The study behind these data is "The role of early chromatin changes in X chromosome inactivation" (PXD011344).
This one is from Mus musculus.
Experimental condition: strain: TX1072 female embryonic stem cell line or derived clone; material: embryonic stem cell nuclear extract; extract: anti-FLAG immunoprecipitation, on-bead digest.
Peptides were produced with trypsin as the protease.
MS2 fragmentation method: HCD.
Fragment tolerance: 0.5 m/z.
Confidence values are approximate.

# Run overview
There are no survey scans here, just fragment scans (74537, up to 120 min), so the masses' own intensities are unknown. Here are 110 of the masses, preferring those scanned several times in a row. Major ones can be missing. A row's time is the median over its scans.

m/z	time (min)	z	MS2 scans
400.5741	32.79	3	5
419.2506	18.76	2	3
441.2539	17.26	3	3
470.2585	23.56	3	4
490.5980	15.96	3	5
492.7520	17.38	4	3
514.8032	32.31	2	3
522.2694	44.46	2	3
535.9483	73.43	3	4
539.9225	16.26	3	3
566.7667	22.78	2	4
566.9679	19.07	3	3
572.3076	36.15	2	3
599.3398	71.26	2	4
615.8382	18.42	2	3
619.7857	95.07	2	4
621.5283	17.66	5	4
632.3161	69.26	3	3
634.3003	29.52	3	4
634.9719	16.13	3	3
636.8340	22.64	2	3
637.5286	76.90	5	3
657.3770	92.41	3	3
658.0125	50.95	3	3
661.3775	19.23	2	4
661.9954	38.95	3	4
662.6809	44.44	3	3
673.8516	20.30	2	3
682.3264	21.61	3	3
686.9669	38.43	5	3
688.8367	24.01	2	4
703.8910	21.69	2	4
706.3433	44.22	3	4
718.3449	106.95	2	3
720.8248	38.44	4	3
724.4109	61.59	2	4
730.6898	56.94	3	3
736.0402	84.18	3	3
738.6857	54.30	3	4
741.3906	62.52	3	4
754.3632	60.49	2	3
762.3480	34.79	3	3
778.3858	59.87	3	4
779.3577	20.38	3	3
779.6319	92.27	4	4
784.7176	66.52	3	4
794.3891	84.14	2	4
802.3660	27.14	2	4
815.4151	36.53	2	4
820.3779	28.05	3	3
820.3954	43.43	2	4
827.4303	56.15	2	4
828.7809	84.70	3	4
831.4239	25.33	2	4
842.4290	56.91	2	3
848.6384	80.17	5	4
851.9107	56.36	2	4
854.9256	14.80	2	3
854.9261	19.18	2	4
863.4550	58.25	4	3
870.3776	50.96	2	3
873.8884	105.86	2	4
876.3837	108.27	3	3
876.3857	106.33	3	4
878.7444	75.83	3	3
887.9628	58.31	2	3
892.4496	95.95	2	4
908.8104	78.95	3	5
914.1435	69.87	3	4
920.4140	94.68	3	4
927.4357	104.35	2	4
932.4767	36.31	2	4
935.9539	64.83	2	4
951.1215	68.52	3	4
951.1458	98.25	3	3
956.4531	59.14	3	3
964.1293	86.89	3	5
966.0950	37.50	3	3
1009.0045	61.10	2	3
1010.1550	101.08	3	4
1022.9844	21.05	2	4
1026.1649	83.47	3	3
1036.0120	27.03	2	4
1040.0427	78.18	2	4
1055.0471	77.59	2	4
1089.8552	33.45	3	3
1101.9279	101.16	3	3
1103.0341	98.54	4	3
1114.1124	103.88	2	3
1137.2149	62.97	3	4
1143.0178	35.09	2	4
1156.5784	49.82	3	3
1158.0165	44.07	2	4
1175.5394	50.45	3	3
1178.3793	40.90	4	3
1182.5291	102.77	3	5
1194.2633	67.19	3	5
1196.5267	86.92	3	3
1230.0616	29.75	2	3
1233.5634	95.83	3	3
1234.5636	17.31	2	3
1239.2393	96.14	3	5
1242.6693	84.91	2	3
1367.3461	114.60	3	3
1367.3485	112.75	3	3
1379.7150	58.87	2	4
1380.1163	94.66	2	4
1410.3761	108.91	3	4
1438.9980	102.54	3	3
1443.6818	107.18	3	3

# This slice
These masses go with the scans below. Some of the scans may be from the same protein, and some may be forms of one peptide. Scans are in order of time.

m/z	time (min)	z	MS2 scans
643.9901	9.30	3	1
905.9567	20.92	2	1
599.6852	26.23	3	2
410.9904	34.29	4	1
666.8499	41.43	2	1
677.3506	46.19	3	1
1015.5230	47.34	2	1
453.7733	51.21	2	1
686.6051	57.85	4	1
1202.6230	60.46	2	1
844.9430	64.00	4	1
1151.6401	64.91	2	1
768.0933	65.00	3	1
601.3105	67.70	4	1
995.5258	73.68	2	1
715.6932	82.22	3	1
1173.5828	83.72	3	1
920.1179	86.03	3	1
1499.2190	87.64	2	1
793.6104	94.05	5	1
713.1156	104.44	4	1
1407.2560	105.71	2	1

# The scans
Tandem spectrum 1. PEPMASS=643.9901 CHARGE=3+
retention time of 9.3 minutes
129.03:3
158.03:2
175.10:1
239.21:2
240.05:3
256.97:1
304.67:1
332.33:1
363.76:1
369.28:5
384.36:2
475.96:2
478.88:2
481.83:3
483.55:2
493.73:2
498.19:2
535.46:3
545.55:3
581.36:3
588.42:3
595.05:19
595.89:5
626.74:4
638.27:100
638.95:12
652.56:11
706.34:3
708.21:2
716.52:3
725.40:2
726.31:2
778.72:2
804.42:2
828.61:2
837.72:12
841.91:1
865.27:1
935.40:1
ID: QQELKDVGNRDQMAAAR
How sure: 0.90
Alternative assignments: none
Protein: Catenin alpha-1 (Ctnna1, P26231)
Ions assigned: {"158.03": "y1-NH3", "240.05": "b2-NH3", "369.28": "b3-NH3", "545.55": "y10^2+", "595.05": "y11^2+", "638.27": "precursor-H2O^3+", "652.56": "y12^2+", "706.34": "b12^2+", "716.52": "y13^2+", "725.40": "b6-NH3", "828.61": "y15-H2O^2+", "837.72": "y15^2+"}

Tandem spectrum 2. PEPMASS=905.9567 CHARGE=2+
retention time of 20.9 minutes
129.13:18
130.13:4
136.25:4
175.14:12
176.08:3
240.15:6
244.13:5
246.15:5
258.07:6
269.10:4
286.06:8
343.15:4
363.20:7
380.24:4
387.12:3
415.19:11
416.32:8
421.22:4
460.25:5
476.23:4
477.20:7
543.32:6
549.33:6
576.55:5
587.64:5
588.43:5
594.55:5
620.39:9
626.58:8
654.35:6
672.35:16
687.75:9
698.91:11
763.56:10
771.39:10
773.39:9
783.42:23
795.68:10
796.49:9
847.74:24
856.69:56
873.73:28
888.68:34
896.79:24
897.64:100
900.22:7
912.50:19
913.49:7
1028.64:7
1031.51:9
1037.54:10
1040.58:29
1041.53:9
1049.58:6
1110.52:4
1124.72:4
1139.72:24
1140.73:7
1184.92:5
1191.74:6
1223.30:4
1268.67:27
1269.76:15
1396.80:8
ID: NGNEKEVKEYAQVFR
How sure: 0.99
Alternative assignments: none
Protein: Catenin alpha-1 (Ctnna1, P26231)
Ions assigned: {"175.14": "y1", "258.07": "a3", "269.10": "b3-NH3", "286.06": "b3", "387.12": "a4", "415.19": "b4", "421.22": "y3", "543.32": "b5", "549.33": "y4", "620.39": "y5", "654.35": "b6-H2O", "672.35": "b6", "698.91": "y11^2+", "763.56": "y12^2+", "771.39": "b7", "783.42": "y6", "896.79": "precursor-H2O^2+", "912.50": "y7", "913.49": "y7 isotope", "1028.64": "b9", "1040.58": "y8", "1041.53": "y8 isotope", "1139.72": "y9", "1140.73": "y9 isotope", "1191.74": "b10", "1268.67": "y10", "1269.76": "y10 isotope", "1396.80": "y11"}

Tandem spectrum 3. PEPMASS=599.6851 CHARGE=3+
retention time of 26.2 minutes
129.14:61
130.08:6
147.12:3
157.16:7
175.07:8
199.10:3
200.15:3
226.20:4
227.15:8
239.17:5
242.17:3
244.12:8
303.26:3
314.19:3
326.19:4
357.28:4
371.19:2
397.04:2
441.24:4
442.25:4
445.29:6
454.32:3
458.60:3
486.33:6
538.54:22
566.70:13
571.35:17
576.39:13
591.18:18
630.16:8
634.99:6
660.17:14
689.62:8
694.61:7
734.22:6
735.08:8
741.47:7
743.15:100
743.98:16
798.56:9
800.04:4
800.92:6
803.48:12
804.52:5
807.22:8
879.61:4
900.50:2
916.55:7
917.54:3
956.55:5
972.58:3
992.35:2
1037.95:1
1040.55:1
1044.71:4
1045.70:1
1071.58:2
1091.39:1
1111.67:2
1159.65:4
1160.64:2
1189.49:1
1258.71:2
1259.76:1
ID: ALKPEVDKLNIMAAKR
How sure: 0.99
Alternative assignments: none
Protein: Catenin alpha-1 (Ctnna1, P26231)
Ions assigned: {"175.07": "y1", "303.26": "y2", "357.28": "y3-NH3", "441.24": "b8^2+", "445.29": "y4", "538.54": "y14^3+", "571.35": "y10-H2O^2+", "576.39": "y5", "689.62": "y6", "694.61": "y12^2+", "743.15": "y13^2+", "803.48": "y7", "804.52": "y7 isotope", "807.22": "y14^2+", "916.55": "y8", "917.54": "y8 isotope", "1044.71": "y9", "1045.70": "y9 isotope", "1159.65": "y10", "1160.64": "y10 isotope", "1258.71": "y11", "1259.76": "y11 isotope"}

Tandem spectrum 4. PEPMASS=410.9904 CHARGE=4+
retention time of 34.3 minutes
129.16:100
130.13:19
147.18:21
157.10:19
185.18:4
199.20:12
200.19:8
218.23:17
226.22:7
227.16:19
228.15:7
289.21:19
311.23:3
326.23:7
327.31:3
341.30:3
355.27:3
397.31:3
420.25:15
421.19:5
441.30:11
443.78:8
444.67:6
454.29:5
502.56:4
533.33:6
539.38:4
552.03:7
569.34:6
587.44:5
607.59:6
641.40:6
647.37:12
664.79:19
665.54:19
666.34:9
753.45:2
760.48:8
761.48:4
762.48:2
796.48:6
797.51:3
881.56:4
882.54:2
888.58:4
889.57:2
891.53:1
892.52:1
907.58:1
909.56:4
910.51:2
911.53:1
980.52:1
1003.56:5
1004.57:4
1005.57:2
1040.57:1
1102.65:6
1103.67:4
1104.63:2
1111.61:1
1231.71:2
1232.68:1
Relative to scan 3, the neutral mass is about 156.10 Da lighter. Shared peaks include that scan's b8^2+. Shifted by that mass: scan 3's y2 to 147.18 (y1 here), y4 to 289.21 (y3 here), y5 to 420.25 (y4 here), y6 to 533.33 (y5 here), y7 to 647.37 (y6 here).
ID: ALKPEVDKLNIMAAK
How sure: 0.99
Alternative assignments: none
Protein: Catenin alpha-1 (Ctnna1, P26231)
Ions assigned: {"129.16": "y1-H2O", "147.18": "y1", "157.10": "b3^2+ or a2", "185.18": "b2", "218.23": "y2", "289.21": "y3", "420.25": "y4", "421.19": "y4 isotope", "441.30": "b8^2+", "443.78": "y12^3+", "502.56": "y9^2+", "533.33": "y5", "539.38": "b5", "552.03": "y10^2+", "647.37": "y6", "664.79": "y12^2+", "753.45": "b7", "760.48": "y7", "761.48": "y7 isotope", "881.56": "b8", "882.54": "b8 isotope", "888.58": "y8", "889.57": "y8 isotope", "1003.56": "y9", "1004.57": "y9 isotope", "1102.65": "y10", "1103.67": "y10 isotope", "1231.71": "y11", "1232.68": "y11 isotope"}

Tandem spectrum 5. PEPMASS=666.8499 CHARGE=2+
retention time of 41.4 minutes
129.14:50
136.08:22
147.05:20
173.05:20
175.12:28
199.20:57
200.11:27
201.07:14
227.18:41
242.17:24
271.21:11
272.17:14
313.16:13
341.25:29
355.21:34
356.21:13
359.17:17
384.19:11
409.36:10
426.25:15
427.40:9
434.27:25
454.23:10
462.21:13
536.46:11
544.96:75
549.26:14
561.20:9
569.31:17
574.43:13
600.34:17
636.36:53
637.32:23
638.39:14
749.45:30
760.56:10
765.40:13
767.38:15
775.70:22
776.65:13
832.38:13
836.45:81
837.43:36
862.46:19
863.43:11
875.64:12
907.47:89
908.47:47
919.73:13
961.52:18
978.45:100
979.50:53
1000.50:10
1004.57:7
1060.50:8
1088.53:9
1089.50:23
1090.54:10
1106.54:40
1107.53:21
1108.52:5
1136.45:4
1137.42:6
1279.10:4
ID: LLQAASLSDMQR
How sure: 0.99
Alternative assignments: none
Protein: Rho guanine nucleotide exchange factor 15 (Arhgef15, Q5FWH6)
Ions assigned: {"175.12": "y1", "199.20": "a2", "227.18": "b2", "355.21": "b3", "409.36": "b4-NH3", "426.25": "b4", "434.27": "y3", "454.23": "y8^2+", "544.96": "y10-H2O^2+", "549.26": "y4", "636.36": "y5", "637.32": "y5 isotope", "749.45": "y6", "767.38": "b8-NH3", "836.45": "y7", "837.43": "y7 isotope", "907.47": "y8", "908.47": "y8 isotope", "978.45": "y9", "979.50": "y9 isotope", "1088.53": "y10-H2O", "1089.50": "y10-NH3", "1090.54": "y10-NH3 isotope", "1106.54": "y10", "1107.53": "y10 isotope"}

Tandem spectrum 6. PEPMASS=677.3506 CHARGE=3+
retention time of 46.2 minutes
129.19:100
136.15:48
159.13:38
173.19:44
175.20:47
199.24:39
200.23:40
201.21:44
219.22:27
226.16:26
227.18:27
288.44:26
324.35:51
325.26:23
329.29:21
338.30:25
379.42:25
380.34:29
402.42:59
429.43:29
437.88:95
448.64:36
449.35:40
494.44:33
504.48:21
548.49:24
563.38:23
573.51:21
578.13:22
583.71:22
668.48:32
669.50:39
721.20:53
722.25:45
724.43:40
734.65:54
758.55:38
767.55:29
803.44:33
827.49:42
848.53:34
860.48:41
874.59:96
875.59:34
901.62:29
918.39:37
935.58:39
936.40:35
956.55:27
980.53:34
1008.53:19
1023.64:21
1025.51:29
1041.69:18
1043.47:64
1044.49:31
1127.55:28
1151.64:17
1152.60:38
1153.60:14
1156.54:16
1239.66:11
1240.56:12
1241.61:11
ID: KHVNPVQALSEFKAM(+15.99)DSI
How sure: 0.99
Alternative assignments: none
Protein: Catenin alpha-1 (Ctnna1, P26231)
Ions assigned: {"219.22": "y2", "338.30": "b6^2+", "437.88": "b8^2+", "494.44": "b9^2+", "548.49": "a5", "803.44": "b7", "827.49": "y7", "874.59": "b8", "875.59": "b8 isotope", "956.55": "y8", "1025.51": "y9-H2O", "1043.47": "y9", "1044.49": "y9 isotope", "1156.54": "y10"}

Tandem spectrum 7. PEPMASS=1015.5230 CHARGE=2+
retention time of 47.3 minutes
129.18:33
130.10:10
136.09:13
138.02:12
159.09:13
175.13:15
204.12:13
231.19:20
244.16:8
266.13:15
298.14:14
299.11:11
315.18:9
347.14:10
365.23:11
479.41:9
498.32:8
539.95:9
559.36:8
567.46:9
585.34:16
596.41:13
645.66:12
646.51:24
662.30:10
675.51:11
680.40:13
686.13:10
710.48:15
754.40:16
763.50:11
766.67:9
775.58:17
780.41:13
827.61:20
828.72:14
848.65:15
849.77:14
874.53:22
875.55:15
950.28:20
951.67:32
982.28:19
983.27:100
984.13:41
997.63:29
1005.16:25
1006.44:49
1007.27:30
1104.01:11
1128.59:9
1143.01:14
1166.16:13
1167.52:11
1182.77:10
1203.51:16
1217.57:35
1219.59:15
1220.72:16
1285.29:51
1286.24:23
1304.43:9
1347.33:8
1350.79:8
ID: KHVNPVQALSEFKAM(+15.99)DSI
How sure: 0.99
Alternative assignments: none
Protein: Catenin alpha-1 (Ctnna1, P26231)
Ions assigned: {"266.13": "b2", "347.14": "b3-H2O", "365.23": "b3", "479.41": "b4", "559.36": "b5-NH3", "662.30": "y6-H2O", "675.51": "b6", "680.40": "y6", "775.58": "a7 or b14^2+", "827.61": "y7", "828.72": "y7 isotope", "874.53": "b8", "875.55": "b8 isotope", "951.67": "y17^2+", "1006.44": "precursor-H2O^2+", "1203.51": "b11", "1350.79": "b12"}

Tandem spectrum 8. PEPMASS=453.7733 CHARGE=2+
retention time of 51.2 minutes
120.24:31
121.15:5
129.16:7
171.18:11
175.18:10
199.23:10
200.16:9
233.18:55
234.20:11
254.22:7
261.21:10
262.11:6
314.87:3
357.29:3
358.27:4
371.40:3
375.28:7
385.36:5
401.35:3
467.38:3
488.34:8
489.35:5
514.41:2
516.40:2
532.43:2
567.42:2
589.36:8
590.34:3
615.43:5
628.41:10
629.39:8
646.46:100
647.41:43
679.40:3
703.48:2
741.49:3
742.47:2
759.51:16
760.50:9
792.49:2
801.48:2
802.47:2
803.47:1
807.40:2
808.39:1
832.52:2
ID: FLGTLLSR
How sure: 0.99
Alternative assignments: none
Protein: Rho guanine nucleotide exchange factor 15 (Arhgef15, Q5FWH6)
Ions assigned: {"175.18": "y1", "233.18": "a2", "261.21": "b2", "357.29": "y3-H2O", "358.27": "y3-NH3", "375.28": "y3", "401.35": "b4-H2O", "488.34": "y4", "514.41": "b5-H2O", "532.43": "b5", "589.36": "y5", "590.34": "y5 isotope", "628.41": "y6-H2O", "646.46": "y6", "647.41": "y6 isotope", "741.49": "y7-H2O", "759.51": "y7", "760.50": "y7 isotope"}

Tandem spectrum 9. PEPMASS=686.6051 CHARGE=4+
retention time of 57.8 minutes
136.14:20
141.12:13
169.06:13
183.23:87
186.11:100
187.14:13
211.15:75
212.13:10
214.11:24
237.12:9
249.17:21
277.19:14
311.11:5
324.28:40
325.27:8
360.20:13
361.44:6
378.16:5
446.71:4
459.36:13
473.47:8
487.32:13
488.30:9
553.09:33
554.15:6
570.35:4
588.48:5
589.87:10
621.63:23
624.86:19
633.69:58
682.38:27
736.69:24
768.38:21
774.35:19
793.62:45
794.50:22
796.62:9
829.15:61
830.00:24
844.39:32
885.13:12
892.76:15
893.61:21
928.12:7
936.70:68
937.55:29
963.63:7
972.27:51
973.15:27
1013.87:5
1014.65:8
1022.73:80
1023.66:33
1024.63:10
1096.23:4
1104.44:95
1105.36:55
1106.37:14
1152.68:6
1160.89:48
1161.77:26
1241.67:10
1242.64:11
ID: NVPILYTASQACLQHPDVAAYKANR
How sure: 0.99
Alternative assignments: none
Protein: Catenin alpha-1 (Ctnna1, P26231)
Ions assigned: {"136.14": "immonium Y", "186.11": "a2", "214.11": "b2", "311.11": "b3", "360.20": "y3", "446.71": "y8^2+", "553.09": "y15^3+ or y10^2+", "624.86": "y17^3+", "736.69": "y20^3+", "774.35": "y21^3+", "793.62": "y14^2+ or y7", "829.15": "y15^2+", "844.39": "y23^3+", "892.76": "y16^2+ or y8", "936.70": "y17^2+", "972.27": "y18^2+", "1022.73": "y19^2+", "1104.44": "y10", "1105.36": "y10 isotope", "1160.89": "y21^2+", "1241.67": "y11"}

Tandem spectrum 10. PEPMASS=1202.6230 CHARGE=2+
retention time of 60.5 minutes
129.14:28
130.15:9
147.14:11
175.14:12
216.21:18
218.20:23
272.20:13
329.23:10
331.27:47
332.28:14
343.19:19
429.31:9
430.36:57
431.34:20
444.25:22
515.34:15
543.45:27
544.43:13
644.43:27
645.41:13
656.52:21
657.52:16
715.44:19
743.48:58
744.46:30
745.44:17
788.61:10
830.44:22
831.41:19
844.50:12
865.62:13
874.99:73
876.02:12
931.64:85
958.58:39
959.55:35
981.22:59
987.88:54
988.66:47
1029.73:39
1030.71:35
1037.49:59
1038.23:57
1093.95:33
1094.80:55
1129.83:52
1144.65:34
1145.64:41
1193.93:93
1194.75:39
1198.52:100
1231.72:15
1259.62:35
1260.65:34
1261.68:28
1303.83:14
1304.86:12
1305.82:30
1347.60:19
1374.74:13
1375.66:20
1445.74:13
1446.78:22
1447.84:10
ID: SKLDAEVSKWDDSGN(+0.98)DIIVLAK
How sure: 0.65
Alternative assignments: none
Protein: Catenin alpha-1 (Ctnna1, P26231), if the peptide is right
Ions assigned: {"129.14": "y1-H2O", "147.14": "y1", "216.21": "b2", "218.20": "y2", "329.23": "b3", "331.27": "y3", "430.36": "y4", "431.34": "y4 isotope", "444.25": "b4", "515.34": "b5", "543.45": "y5", "544.43": "y5 isotope", "644.43": "b6", "645.41": "b6 isotope", "656.52": "y6", "715.44": "a7", "743.48": "b7", "744.46": "b7 isotope", "830.44": "b8", "874.99": "b16^2+", "931.64": "b17^2+", "958.58": "b9", "981.22": "y18^2+", "1129.83": "b21^2+", "1144.65": "b10", "1145.64": "y11", "1193.93": "precursor-H2O^2+", "1231.72": "a11", "1259.62": "b11", "1260.65": "y12", "1261.68": "y12 isotope", "1374.74": "b12", "1446.78": "y13", "1447.84": "y13 isotope"}

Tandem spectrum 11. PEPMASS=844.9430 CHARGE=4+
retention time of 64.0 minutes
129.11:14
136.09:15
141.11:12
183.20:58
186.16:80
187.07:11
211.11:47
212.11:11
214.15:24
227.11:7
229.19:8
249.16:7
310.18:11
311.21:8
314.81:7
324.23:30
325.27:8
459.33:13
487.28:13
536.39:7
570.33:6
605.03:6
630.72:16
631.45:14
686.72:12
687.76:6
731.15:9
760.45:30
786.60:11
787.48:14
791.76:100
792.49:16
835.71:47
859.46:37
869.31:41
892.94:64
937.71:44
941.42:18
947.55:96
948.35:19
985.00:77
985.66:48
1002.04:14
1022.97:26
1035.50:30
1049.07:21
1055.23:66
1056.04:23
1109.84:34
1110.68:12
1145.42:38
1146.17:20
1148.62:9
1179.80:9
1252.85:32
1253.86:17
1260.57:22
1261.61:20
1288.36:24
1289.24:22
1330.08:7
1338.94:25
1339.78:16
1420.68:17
ID: NVPILYTASQACLQHPDVAAYKANR(+0.98)DLIYK
How sure: 0.35
Alternative assignments: NVPILYTASQACLQHPDVAAYKAN(+0.98)RDLIYK 0.25; NVPILYTASQACLQ(+0.98)HPDVAAYKANRDLIYK 0.15; NVPILYTASQACLQHPDVAAYKANRDLIYK via the M+1 peak 0.15
Protein: Catenin alpha-1 (Ctnna1, P26231)
Ions assigned (top candidate): {"129.11": "y1-H2O", "136.09": "immonium Y", "186.16": "a2", "214.15": "b2", "310.18": "y2", "536.39": "y4", "631.45": "b12^2+", "859.46": "y23^3+", "869.31": "b16^2+ or y15^2+", "937.71": "y16^2+", "941.42": "b9-H2O", "947.55": "y25^3+", "985.66": "b27^3+ or y26^3+", "1002.04": "y17^2+", "1022.97": "y27^3+", "1055.23": "y28^3+", "1109.84": "y19^2+", "1145.42": "y20^2+", "1252.85": "y22^2+", "1330.08": "y24-H2O^2+", "1420.68": "y25^2+"}

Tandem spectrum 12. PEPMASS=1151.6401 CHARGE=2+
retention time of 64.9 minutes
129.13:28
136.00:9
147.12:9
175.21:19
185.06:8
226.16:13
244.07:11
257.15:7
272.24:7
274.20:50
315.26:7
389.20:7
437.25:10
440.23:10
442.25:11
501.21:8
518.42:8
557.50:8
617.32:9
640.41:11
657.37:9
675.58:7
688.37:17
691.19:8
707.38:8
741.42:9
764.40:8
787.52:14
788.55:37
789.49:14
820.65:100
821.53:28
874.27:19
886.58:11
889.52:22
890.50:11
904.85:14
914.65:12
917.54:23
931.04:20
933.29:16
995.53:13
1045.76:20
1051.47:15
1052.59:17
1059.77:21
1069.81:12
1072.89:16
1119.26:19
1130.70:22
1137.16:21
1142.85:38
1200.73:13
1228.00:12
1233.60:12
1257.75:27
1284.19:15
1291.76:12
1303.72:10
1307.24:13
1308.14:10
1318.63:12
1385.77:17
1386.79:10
ID: IAKESQFLKEELVVAVEDVR
How sure: 0.99
Alternative assignments: none
Protein: Catenin alpha-1 (Ctnna1, P26231)
Ions assigned: {"175.21": "y1", "185.06": "b2", "257.15": "y2-NH3", "274.20": "y2", "389.20": "y3", "442.25": "b4", "518.42": "y4", "617.32": "y5", "640.41": "b6-NH3", "657.37": "b6", "688.37": "y6", "787.52": "y7", "886.58": "y8", "889.52": "a8", "917.54": "b8", "931.04": "y16^2+", "995.53": "y17^2+", "1045.76": "b9", "1059.77": "y18^2+", "1142.85": "precursor-H2O^2+", "1257.75": "y11", "1303.72": "b11", "1385.77": "y12", "1386.79": "y12 isotope"}

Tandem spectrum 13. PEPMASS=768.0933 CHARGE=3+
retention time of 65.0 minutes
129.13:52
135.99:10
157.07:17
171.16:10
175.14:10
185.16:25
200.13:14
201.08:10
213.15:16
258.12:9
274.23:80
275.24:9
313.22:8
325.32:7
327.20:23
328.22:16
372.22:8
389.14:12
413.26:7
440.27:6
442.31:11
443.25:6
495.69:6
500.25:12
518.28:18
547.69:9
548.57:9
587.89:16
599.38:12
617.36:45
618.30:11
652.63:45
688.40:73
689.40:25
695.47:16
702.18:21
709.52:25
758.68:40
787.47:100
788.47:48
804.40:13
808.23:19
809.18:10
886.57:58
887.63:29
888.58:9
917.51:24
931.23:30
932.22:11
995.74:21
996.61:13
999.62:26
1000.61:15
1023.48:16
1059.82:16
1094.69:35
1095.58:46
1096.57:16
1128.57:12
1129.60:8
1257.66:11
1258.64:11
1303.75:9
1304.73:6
The same neutral mass as scan 12, in a different charge state and at about the same time. Shared peaks include that scan's y5, y6, y7, y8, y11, y16^2+, y17^2+ and y18^2+.
ID: IAKESQFLKEELVVAVEDVR
How sure: 0.99
Alternative assignments: none
Protein: Catenin alpha-1 (Ctnna1, P26231)
Ions assigned: {"175.14": "y1", "185.16": "b2", "274.23": "y2", "313.22": "b3", "372.22": "y3-NH3", "389.14": "y3", "442.31": "b4", "518.28": "y4", "587.89": "b10^2+", "599.38": "y5-H2O", "617.36": "y5", "618.30": "y5 isotope", "652.63": "b11^2+", "688.40": "y6", "689.40": "y6 isotope", "758.68": "b13^2+", "787.47": "y7", "788.47": "y7 isotope", "804.40": "b7", "808.23": "b14^2+", "886.57": "y8", "917.51": "b8", "931.23": "y16^2+", "995.74": "y17^2+", "999.62": "y9", "1000.61": "y9 isotope", "1059.82": "y18^2+", "1095.58": "y19^2+", "1128.57": "y10", "1129.60": "y10 isotope", "1257.66": "y11", "1258.64": "y11 isotope", "1303.75": "b11", "1304.73": "b11 isotope"}

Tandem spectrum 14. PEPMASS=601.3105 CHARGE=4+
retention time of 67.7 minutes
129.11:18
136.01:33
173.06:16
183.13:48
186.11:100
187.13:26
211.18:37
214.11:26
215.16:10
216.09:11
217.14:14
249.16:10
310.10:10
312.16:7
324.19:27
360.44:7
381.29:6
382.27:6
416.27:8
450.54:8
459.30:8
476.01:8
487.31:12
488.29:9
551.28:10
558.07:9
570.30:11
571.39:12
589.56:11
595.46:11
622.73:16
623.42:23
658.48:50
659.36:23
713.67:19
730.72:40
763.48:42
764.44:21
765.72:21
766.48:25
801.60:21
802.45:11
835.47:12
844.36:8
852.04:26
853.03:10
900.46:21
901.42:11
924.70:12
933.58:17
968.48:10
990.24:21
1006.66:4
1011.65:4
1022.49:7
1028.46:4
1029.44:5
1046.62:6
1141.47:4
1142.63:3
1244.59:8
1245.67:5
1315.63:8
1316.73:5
Compared with scan 9, this peptide measures about 341.18 Da lighter. Shared peaks include that scan's b2. Shifted by that mass, divided by the ion's charge: scan 9's y10 to 763.48 (y7 here), y11 to 900.46 (y8 here), y15^2+ to 658.48 (y12^2+ here), y17^2+ to 765.72 (y14^2+ here), y19^2+ to 852.04 (y16^2+ here).
ID: NVPILYTASQACLQHPDVAAYK
How sure: 0.99
Alternative assignments: none
Protein: Catenin alpha-1 (Ctnna1, P26231)
Ions assigned: {"129.11": "y1-H2O", "136.01": "immonium Y", "186.11": "a2", "214.11": "b2", "310.10": "y2", "381.29": "y3", "551.28": "y5", "658.48": "y12^2+", "730.72": "y20^3+", "763.48": "y7", "764.44": "y7 isotope", "765.72": "y14^2+", "801.60": "y15^2+ or b7", "852.04": "y16^2+", "900.46": "y8", "901.42": "y8 isotope", "924.70": "y17-H2O^2+", "933.58": "y17^2+", "990.24": "y18^2+", "1028.46": "y9", "1046.62": "y19^2+", "1244.59": "y11", "1245.67": "y11 isotope", "1315.63": "y12", "1316.73": "y12 isotope"}

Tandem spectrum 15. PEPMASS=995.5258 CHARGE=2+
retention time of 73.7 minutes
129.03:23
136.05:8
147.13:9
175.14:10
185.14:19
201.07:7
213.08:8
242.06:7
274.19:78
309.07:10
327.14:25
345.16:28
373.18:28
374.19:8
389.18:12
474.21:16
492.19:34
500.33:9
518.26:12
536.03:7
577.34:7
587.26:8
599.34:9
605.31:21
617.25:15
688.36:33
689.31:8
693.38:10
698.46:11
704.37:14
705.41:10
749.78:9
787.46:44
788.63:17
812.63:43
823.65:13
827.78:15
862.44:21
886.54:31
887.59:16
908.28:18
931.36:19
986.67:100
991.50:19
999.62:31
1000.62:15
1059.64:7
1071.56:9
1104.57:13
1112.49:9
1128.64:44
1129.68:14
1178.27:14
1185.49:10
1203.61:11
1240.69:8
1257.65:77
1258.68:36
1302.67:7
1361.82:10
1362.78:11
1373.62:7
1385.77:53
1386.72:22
Against scan 13, the neutral mass is about 312.22 Da lighter. Shared peaks include scan 13's y4, y5, y6, y7, y8, y9, y10 and y11. Moved by the same mass: that scan's b7 to 492.19 (b4 here), b8 to 605.31 (b5 here), b11 to 991.50 (b8 here).
ID: ESQFLKEELVVAVEDVR
How sure: 0.99
Alternative assignments: none
Protein: Catenin alpha-1 (Ctnna1, P26231)
Ions assigned: {"175.14": "y1", "274.19": "y2", "327.14": "b3-H2O", "345.16": "b3", "389.18": "y3", "474.21": "b4-H2O", "492.19": "b4", "500.33": "y9^2+ or y4-H2O", "518.26": "y4", "577.34": "a5", "587.26": "b5-H2O", "599.34": "y5-H2O", "605.31": "b5", "617.25": "y5", "688.36": "y6", "689.31": "y6 isotope", "693.38": "y12^2+", "787.46": "y7", "788.63": "y7 isotope", "823.65": "y14^2+", "862.44": "b7", "886.54": "y8", "887.59": "y8 isotope", "986.67": "precursor-H2O^2+", "991.50": "b8", "999.62": "y9", "1000.62": "y9 isotope", "1104.57": "b9", "1128.64": "y10", "1129.68": "y10 isotope", "1203.61": "b10", "1240.69": "y11-NH3", "1257.65": "y11", "1258.68": "y11 isotope", "1302.67": "b11", "1373.62": "b12", "1385.77": "y12", "1386.72": "y12 isotope"}

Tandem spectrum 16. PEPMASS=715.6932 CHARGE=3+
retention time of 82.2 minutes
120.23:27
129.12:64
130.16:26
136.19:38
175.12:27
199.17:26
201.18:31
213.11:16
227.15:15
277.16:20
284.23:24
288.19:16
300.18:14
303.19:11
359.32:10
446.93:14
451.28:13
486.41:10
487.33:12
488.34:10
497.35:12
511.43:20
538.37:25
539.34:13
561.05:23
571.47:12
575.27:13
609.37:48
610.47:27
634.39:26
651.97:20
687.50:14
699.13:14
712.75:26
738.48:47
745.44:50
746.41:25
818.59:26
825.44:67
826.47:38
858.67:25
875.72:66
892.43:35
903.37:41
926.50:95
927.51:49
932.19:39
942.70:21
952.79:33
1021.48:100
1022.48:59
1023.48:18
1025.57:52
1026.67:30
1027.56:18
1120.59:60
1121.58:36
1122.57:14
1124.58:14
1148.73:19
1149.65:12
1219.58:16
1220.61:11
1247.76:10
ID: RMQESLFEVVTSEASYLR
How sure: 0.99
Alternative assignments: none
Protein: Rho guanine nucleotide exchange factor 15 (Arhgef15, Q5FWH6)
Ions assigned: {"120.23": "immonium F", "129.12": "a1", "136.19": "immonium Y", "175.12": "y1", "288.19": "y2 or b2", "446.93": "b7^2+", "451.28": "y3", "511.43": "b8^2+", "538.37": "y4", "561.05": "b9^2+", "609.37": "y5", "651.97": "b11-H2O^2+", "738.48": "y6", "745.44": "b6", "746.41": "b6 isotope", "825.44": "y7", "826.47": "y7 isotope", "892.43": "b7", "926.50": "y8", "927.51": "y8 isotope", "1021.48": "b8", "1022.48": "b8 isotope", "1025.57": "y9", "1026.67": "y9 isotope", "1120.59": "b9", "1121.58": "b9 isotope", "1124.58": "y10", "1219.58": "b10", "1220.61": "b10 isotope"}

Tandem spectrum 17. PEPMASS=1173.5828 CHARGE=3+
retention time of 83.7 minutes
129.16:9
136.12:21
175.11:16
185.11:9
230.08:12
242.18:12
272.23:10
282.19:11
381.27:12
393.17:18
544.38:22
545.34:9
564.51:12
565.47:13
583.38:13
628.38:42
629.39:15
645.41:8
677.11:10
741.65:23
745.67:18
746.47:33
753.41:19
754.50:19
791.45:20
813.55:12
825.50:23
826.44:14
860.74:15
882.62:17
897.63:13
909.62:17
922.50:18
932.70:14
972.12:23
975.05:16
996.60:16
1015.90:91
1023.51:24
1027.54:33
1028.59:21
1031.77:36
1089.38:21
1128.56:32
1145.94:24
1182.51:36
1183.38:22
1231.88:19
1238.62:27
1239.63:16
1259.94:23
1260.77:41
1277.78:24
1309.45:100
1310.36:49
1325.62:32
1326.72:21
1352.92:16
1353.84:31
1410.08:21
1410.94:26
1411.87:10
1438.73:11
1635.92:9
ID: AAVLSEELWGVGEDGGPSPAN(+0.98)PGEAPTFSRLPGPR
How sure: 0.30
Alternative assignments: none
Protein: Rho guanine nucleotide exchange factor 15 (Arhgef15, Q5FWH6), if the peptide is right
Ions assigned: {"175.11": "y1", "242.18": "b3", "272.23": "y2", "564.51": "y10^2+", "741.65": "y14^2+", "813.55": "b8", "975.05": "y19^2+", "1031.77": "y21^2+", "1089.38": "y22^2+", "1182.51": "y24^2+", "1260.77": "y26^2+", "1353.84": "y27^2+", "1410.08": "y28^2+", "1438.73": "b14-H2O"}

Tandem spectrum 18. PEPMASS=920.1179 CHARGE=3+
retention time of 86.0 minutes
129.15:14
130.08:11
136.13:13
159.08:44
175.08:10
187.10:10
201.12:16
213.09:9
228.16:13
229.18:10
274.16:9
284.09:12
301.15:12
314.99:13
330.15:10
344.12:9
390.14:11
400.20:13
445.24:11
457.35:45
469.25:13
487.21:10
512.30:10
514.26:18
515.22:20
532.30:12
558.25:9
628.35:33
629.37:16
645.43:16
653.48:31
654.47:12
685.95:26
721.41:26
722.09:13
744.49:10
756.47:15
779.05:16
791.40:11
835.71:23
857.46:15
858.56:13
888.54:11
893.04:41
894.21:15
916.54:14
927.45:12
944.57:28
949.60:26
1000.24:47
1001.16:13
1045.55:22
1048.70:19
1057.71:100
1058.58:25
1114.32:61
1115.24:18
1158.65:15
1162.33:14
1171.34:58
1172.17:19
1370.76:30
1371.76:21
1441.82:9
ID: SGSWNLDTLDIDAPDLTSTCPVPGRK
How sure: 0.99
Alternative assignments: none
Protein: E3 ubiquitin-protein ligase TRIM21 (Trim21, Q62191)
Ions assigned: {"129.15": "y1-H2O", "159.08": "immonium W", "400.20": "b4-H2O", "457.35": "y4", "514.26": "b5-H2O", "515.22": "b5-NH3", "532.30": "b5", "628.35": "b6-NH3", "629.37": "b6-NH3 isotope", "645.43": "b6", "653.48": "y6", "654.47": "y6 isotope", "685.95": "y13^2+ or b13-H2O^2+", "721.41": "y14^2+", "756.47": "y7", "779.05": "y15^2+", "835.71": "y16^2+", "857.46": "y8 or b16^2+", "893.04": "y17^2+", "944.57": "y9", "949.60": "y18^2+", "1000.24": "y19^2+", "1045.55": "y10", "1048.70": "y20-H2O^2+", "1057.71": "y20^2+", "1114.32": "y21^2+", "1158.65": "y11", "1162.33": "y22-H2O^2+", "1171.34": "y22^2+", "1370.76": "y13", "1371.76": "y13 isotope", "1441.82": "y14"}

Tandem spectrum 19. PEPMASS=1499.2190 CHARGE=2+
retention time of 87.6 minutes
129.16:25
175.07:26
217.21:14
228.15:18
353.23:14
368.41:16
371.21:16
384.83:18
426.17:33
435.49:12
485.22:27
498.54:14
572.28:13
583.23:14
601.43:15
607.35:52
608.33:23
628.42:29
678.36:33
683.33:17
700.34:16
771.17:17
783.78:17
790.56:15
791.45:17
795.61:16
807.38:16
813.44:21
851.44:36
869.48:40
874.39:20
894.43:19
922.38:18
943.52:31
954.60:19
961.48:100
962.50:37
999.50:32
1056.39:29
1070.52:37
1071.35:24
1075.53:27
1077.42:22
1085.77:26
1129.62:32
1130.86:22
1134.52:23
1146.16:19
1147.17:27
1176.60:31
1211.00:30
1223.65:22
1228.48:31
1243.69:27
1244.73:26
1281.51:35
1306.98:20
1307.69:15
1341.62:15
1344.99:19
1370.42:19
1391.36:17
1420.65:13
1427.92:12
ID: AAVLSEELWGVGEDGGPSPANPGEAPTFSR
How sure: 0.99
Alternative assignments: none
Protein: Rho guanine nucleotide exchange factor 15 (Arhgef15, Q5FWH6)
Ions assigned: {"175.07": "y1", "607.35": "y5", "608.33": "y5 isotope", "678.36": "y6", "683.33": "b7-NH3", "700.34": "b7", "807.38": "y7", "813.44": "b8", "943.52": "y9-H2O", "961.48": "y9", "962.50": "y9 isotope", "999.50": "b9", "1075.53": "y10", "1243.69": "y12", "1244.73": "y12 isotope", "1341.62": "b13"}

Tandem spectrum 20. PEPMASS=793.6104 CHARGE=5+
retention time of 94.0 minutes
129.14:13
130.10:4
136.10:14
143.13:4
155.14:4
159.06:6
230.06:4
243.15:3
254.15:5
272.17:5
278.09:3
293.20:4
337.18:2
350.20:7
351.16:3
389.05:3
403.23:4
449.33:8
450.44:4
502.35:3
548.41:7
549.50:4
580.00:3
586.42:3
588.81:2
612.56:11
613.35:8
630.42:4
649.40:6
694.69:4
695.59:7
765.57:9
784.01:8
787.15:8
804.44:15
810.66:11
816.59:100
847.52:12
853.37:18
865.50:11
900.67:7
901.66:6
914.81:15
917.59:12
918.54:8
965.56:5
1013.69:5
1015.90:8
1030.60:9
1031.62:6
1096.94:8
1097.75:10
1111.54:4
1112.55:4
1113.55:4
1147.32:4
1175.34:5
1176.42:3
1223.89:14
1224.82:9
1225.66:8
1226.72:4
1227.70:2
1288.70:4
ID: VIHVVTSEMDNYEPGVYTEKVLEATKLLSNTVMPR via the M+1 peak
How sure: 0.65
Alternative assignments: none
Protein: Catenin alpha-1 (Ctnna1, P26231), if the peptide is right
Ions assigned: {"136.10": "immonium Y", "254.15": "y2-H2O", "272.17": "y2", "350.20": "b3", "403.23": "y3", "449.33": "b4", "502.35": "y4", "548.41": "b5", "580.00": "y10^2+", "586.42": "y5-NH3", "630.42": "y11^2+", "649.40": "b6", "784.01": "y21^3+", "787.15": "y14^2+", "804.44": "y7", "816.59": "y22^3+", "847.52": "b8-H2O", "865.50": "b8", "917.59": "y8", "918.54": "y8 isotope", "1015.90": "y18^2+", "1030.60": "y9", "1031.62": "y9 isotope", "1111.54": "b10", "1175.34": "y21^2+", "1223.89": "y22^2+"}

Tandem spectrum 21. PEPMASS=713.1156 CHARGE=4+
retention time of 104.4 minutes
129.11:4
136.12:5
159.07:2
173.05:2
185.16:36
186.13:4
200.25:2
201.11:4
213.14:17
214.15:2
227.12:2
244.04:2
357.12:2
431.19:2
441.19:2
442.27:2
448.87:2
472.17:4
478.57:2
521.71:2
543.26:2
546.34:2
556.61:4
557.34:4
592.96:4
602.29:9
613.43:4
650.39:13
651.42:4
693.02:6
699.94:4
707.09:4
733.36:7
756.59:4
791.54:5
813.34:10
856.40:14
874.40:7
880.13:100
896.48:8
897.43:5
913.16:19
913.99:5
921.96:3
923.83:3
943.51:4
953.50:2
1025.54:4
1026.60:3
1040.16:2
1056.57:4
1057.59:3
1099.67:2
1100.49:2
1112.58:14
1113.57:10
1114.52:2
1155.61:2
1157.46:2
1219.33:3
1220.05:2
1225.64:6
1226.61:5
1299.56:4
ID: IVAECNAVRQALQDLLSEYMGNAGRK
How sure: 0.99
Alternative assignments: none
Protein: Catenin alpha-1 (Ctnna1, P26231)
Ions assigned: {"129.11": "y1-H2O", "136.12": "immonium Y", "185.16": "a2", "213.14": "b2", "431.19": "y4", "448.87": "y8^2+", "602.29": "y6 or a6", "733.36": "y7", "756.59": "b14^2+", "791.54": "y14^2+", "813.34": "y22^3+ or b15^2+", "856.40": "y23^3+", "880.13": "y24^3+", "896.48": "y8", "897.43": "y8 isotope", "913.16": "b17^2+ or y25^3+", "1056.57": "a10", "1112.58": "y10", "1113.57": "y10 isotope", "1155.61": "b11", "1219.33": "y22^2+", "1225.64": "y11", "1226.61": "y11 isotope"}

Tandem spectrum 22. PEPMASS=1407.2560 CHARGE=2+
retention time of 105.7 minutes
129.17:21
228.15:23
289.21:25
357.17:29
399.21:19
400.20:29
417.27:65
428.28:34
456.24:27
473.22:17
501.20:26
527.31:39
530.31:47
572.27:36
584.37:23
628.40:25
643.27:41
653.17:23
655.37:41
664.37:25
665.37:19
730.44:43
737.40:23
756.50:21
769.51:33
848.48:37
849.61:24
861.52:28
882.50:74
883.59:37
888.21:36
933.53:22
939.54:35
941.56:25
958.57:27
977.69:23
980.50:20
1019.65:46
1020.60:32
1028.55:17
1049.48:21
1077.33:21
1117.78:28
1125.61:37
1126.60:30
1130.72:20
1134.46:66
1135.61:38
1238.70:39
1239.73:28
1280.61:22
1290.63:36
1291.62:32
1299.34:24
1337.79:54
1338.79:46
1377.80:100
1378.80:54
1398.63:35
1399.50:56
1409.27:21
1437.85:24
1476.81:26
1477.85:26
ID: VKAEVQNLGGELVVSGVDSAMSLIQAAK
How sure: 0.99
Alternative assignments: none
Protein: Catenin alpha-1 (Ctnna1, P26231)
Ions assigned: {"129.17": "y1-H2O", "228.15": "b2", "289.21": "y3", "399.21": "y4-H2O", "400.20": "y4-NH3 or a4", "417.27": "y4", "428.28": "b4", "527.31": "b5", "530.31": "y5", "643.27": "y6", "655.37": "b6", "730.44": "y7", "769.51": "b7", "861.52": "y8", "882.50": "b8", "883.59": "b8 isotope", "939.54": "b9", "941.56": "b19^2+", "1019.65": "y10", "1020.60": "y10 isotope", "1125.61": "b11", "1126.60": "b11 isotope", "1134.46": "y11", "1135.61": "y11 isotope", "1238.70": "b12", "1239.73": "b12 isotope", "1290.63": "y13", "1291.62": "y13 isotope", "1337.79": "b13", "1338.79": "b13 isotope", "1377.80": "y14", "1378.80": "y14 isotope", "1398.63": "precursor-H2O^2+", "1476.81": "y15", "1477.85": "y15 isotope"}

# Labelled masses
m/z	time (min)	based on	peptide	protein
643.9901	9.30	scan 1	QQELKDVGNRDQMAAAR	Ctnna1
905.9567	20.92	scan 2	NGNEKEVKEYAQVFR	Ctnna1
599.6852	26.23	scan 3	ALKPEVDKLNIMAAKR	Ctnna1
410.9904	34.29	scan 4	ALKPEVDKLNIMAAK	Ctnna1
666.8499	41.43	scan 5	LLQAASLSDMQR	Arhgef15
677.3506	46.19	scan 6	KHVNPVQALSEFKAM(+15.99)DSI	Ctnna1
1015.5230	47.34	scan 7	KHVNPVQALSEFKAM(+15.99)DSI	Ctnna1
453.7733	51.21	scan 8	FLGTLLSR	Arhgef15
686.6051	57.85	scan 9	NVPILYTASQACLQHPDVAAYKANR	Ctnna1
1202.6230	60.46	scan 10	SKLDAEVSKWDDSGN(+0.98)DIIVLAK (uncertain)	Ctnna1, if the peptide is right
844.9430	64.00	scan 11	NVPILYTASQACLQHPDVAAYKANR(+0.98)DLIYK (modification uncertain)	Ctnna1
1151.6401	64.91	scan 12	IAKESQFLKEELVVAVEDVR	Ctnna1
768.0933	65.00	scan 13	IAKESQFLKEELVVAVEDVR	Ctnna1
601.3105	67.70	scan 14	NVPILYTASQACLQHPDVAAYK	Ctnna1
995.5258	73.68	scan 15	ESQFLKEELVVAVEDVR	Ctnna1
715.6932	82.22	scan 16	RMQESLFEVVTSEASYLR	Arhgef15
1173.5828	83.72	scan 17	AAVLSEELWGVGEDGGPSPAN(+0.98)PGEAPTFSRLPGPR (only a guess)	Arhgef15, if the peptide is right
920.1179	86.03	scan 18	SGSWNLDTLDIDAPDLTSTCPVPGRK	Trim21
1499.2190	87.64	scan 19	AAVLSEELWGVGEDGGPSPANPGEAPTFSR	Arhgef15
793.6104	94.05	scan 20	VIHVVTSEMDNYEPGVYTEKVLEATKLLSNTVMPR via the M+1 peak (uncertain)	Ctnna1, if the peptide is right
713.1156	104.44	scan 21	IVAECNAVRQALQDLLSEYMGNAGRK	Ctnna1
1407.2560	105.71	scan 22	VKAEVQNLGGELVVSGVDSAMSLIQAAK	Ctnna1

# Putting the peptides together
- Scans 1, 2, 3, 4, 6, 7, 9, 11, 12, 13, 14, 15, 21 and 22: 12 peptides of Catenin alpha-1 (Ctnna1, P26231). These scans cover residues 79-98, 179-211, 217-246, 333-358, 410-424, 796-823 and 889-906 of its 906 residues. Scans 10 and 20 may belong here too.
- Scans 5, 8, 16 and 19: 4 peptides of Rho guanine nucleotide exchange factor 15 (Arhgef15, Q5FWH6). These scans cover residues 366-395, 425-442, 483-490 and 731-742 of its 849 residues. Scan 17 may belong here too.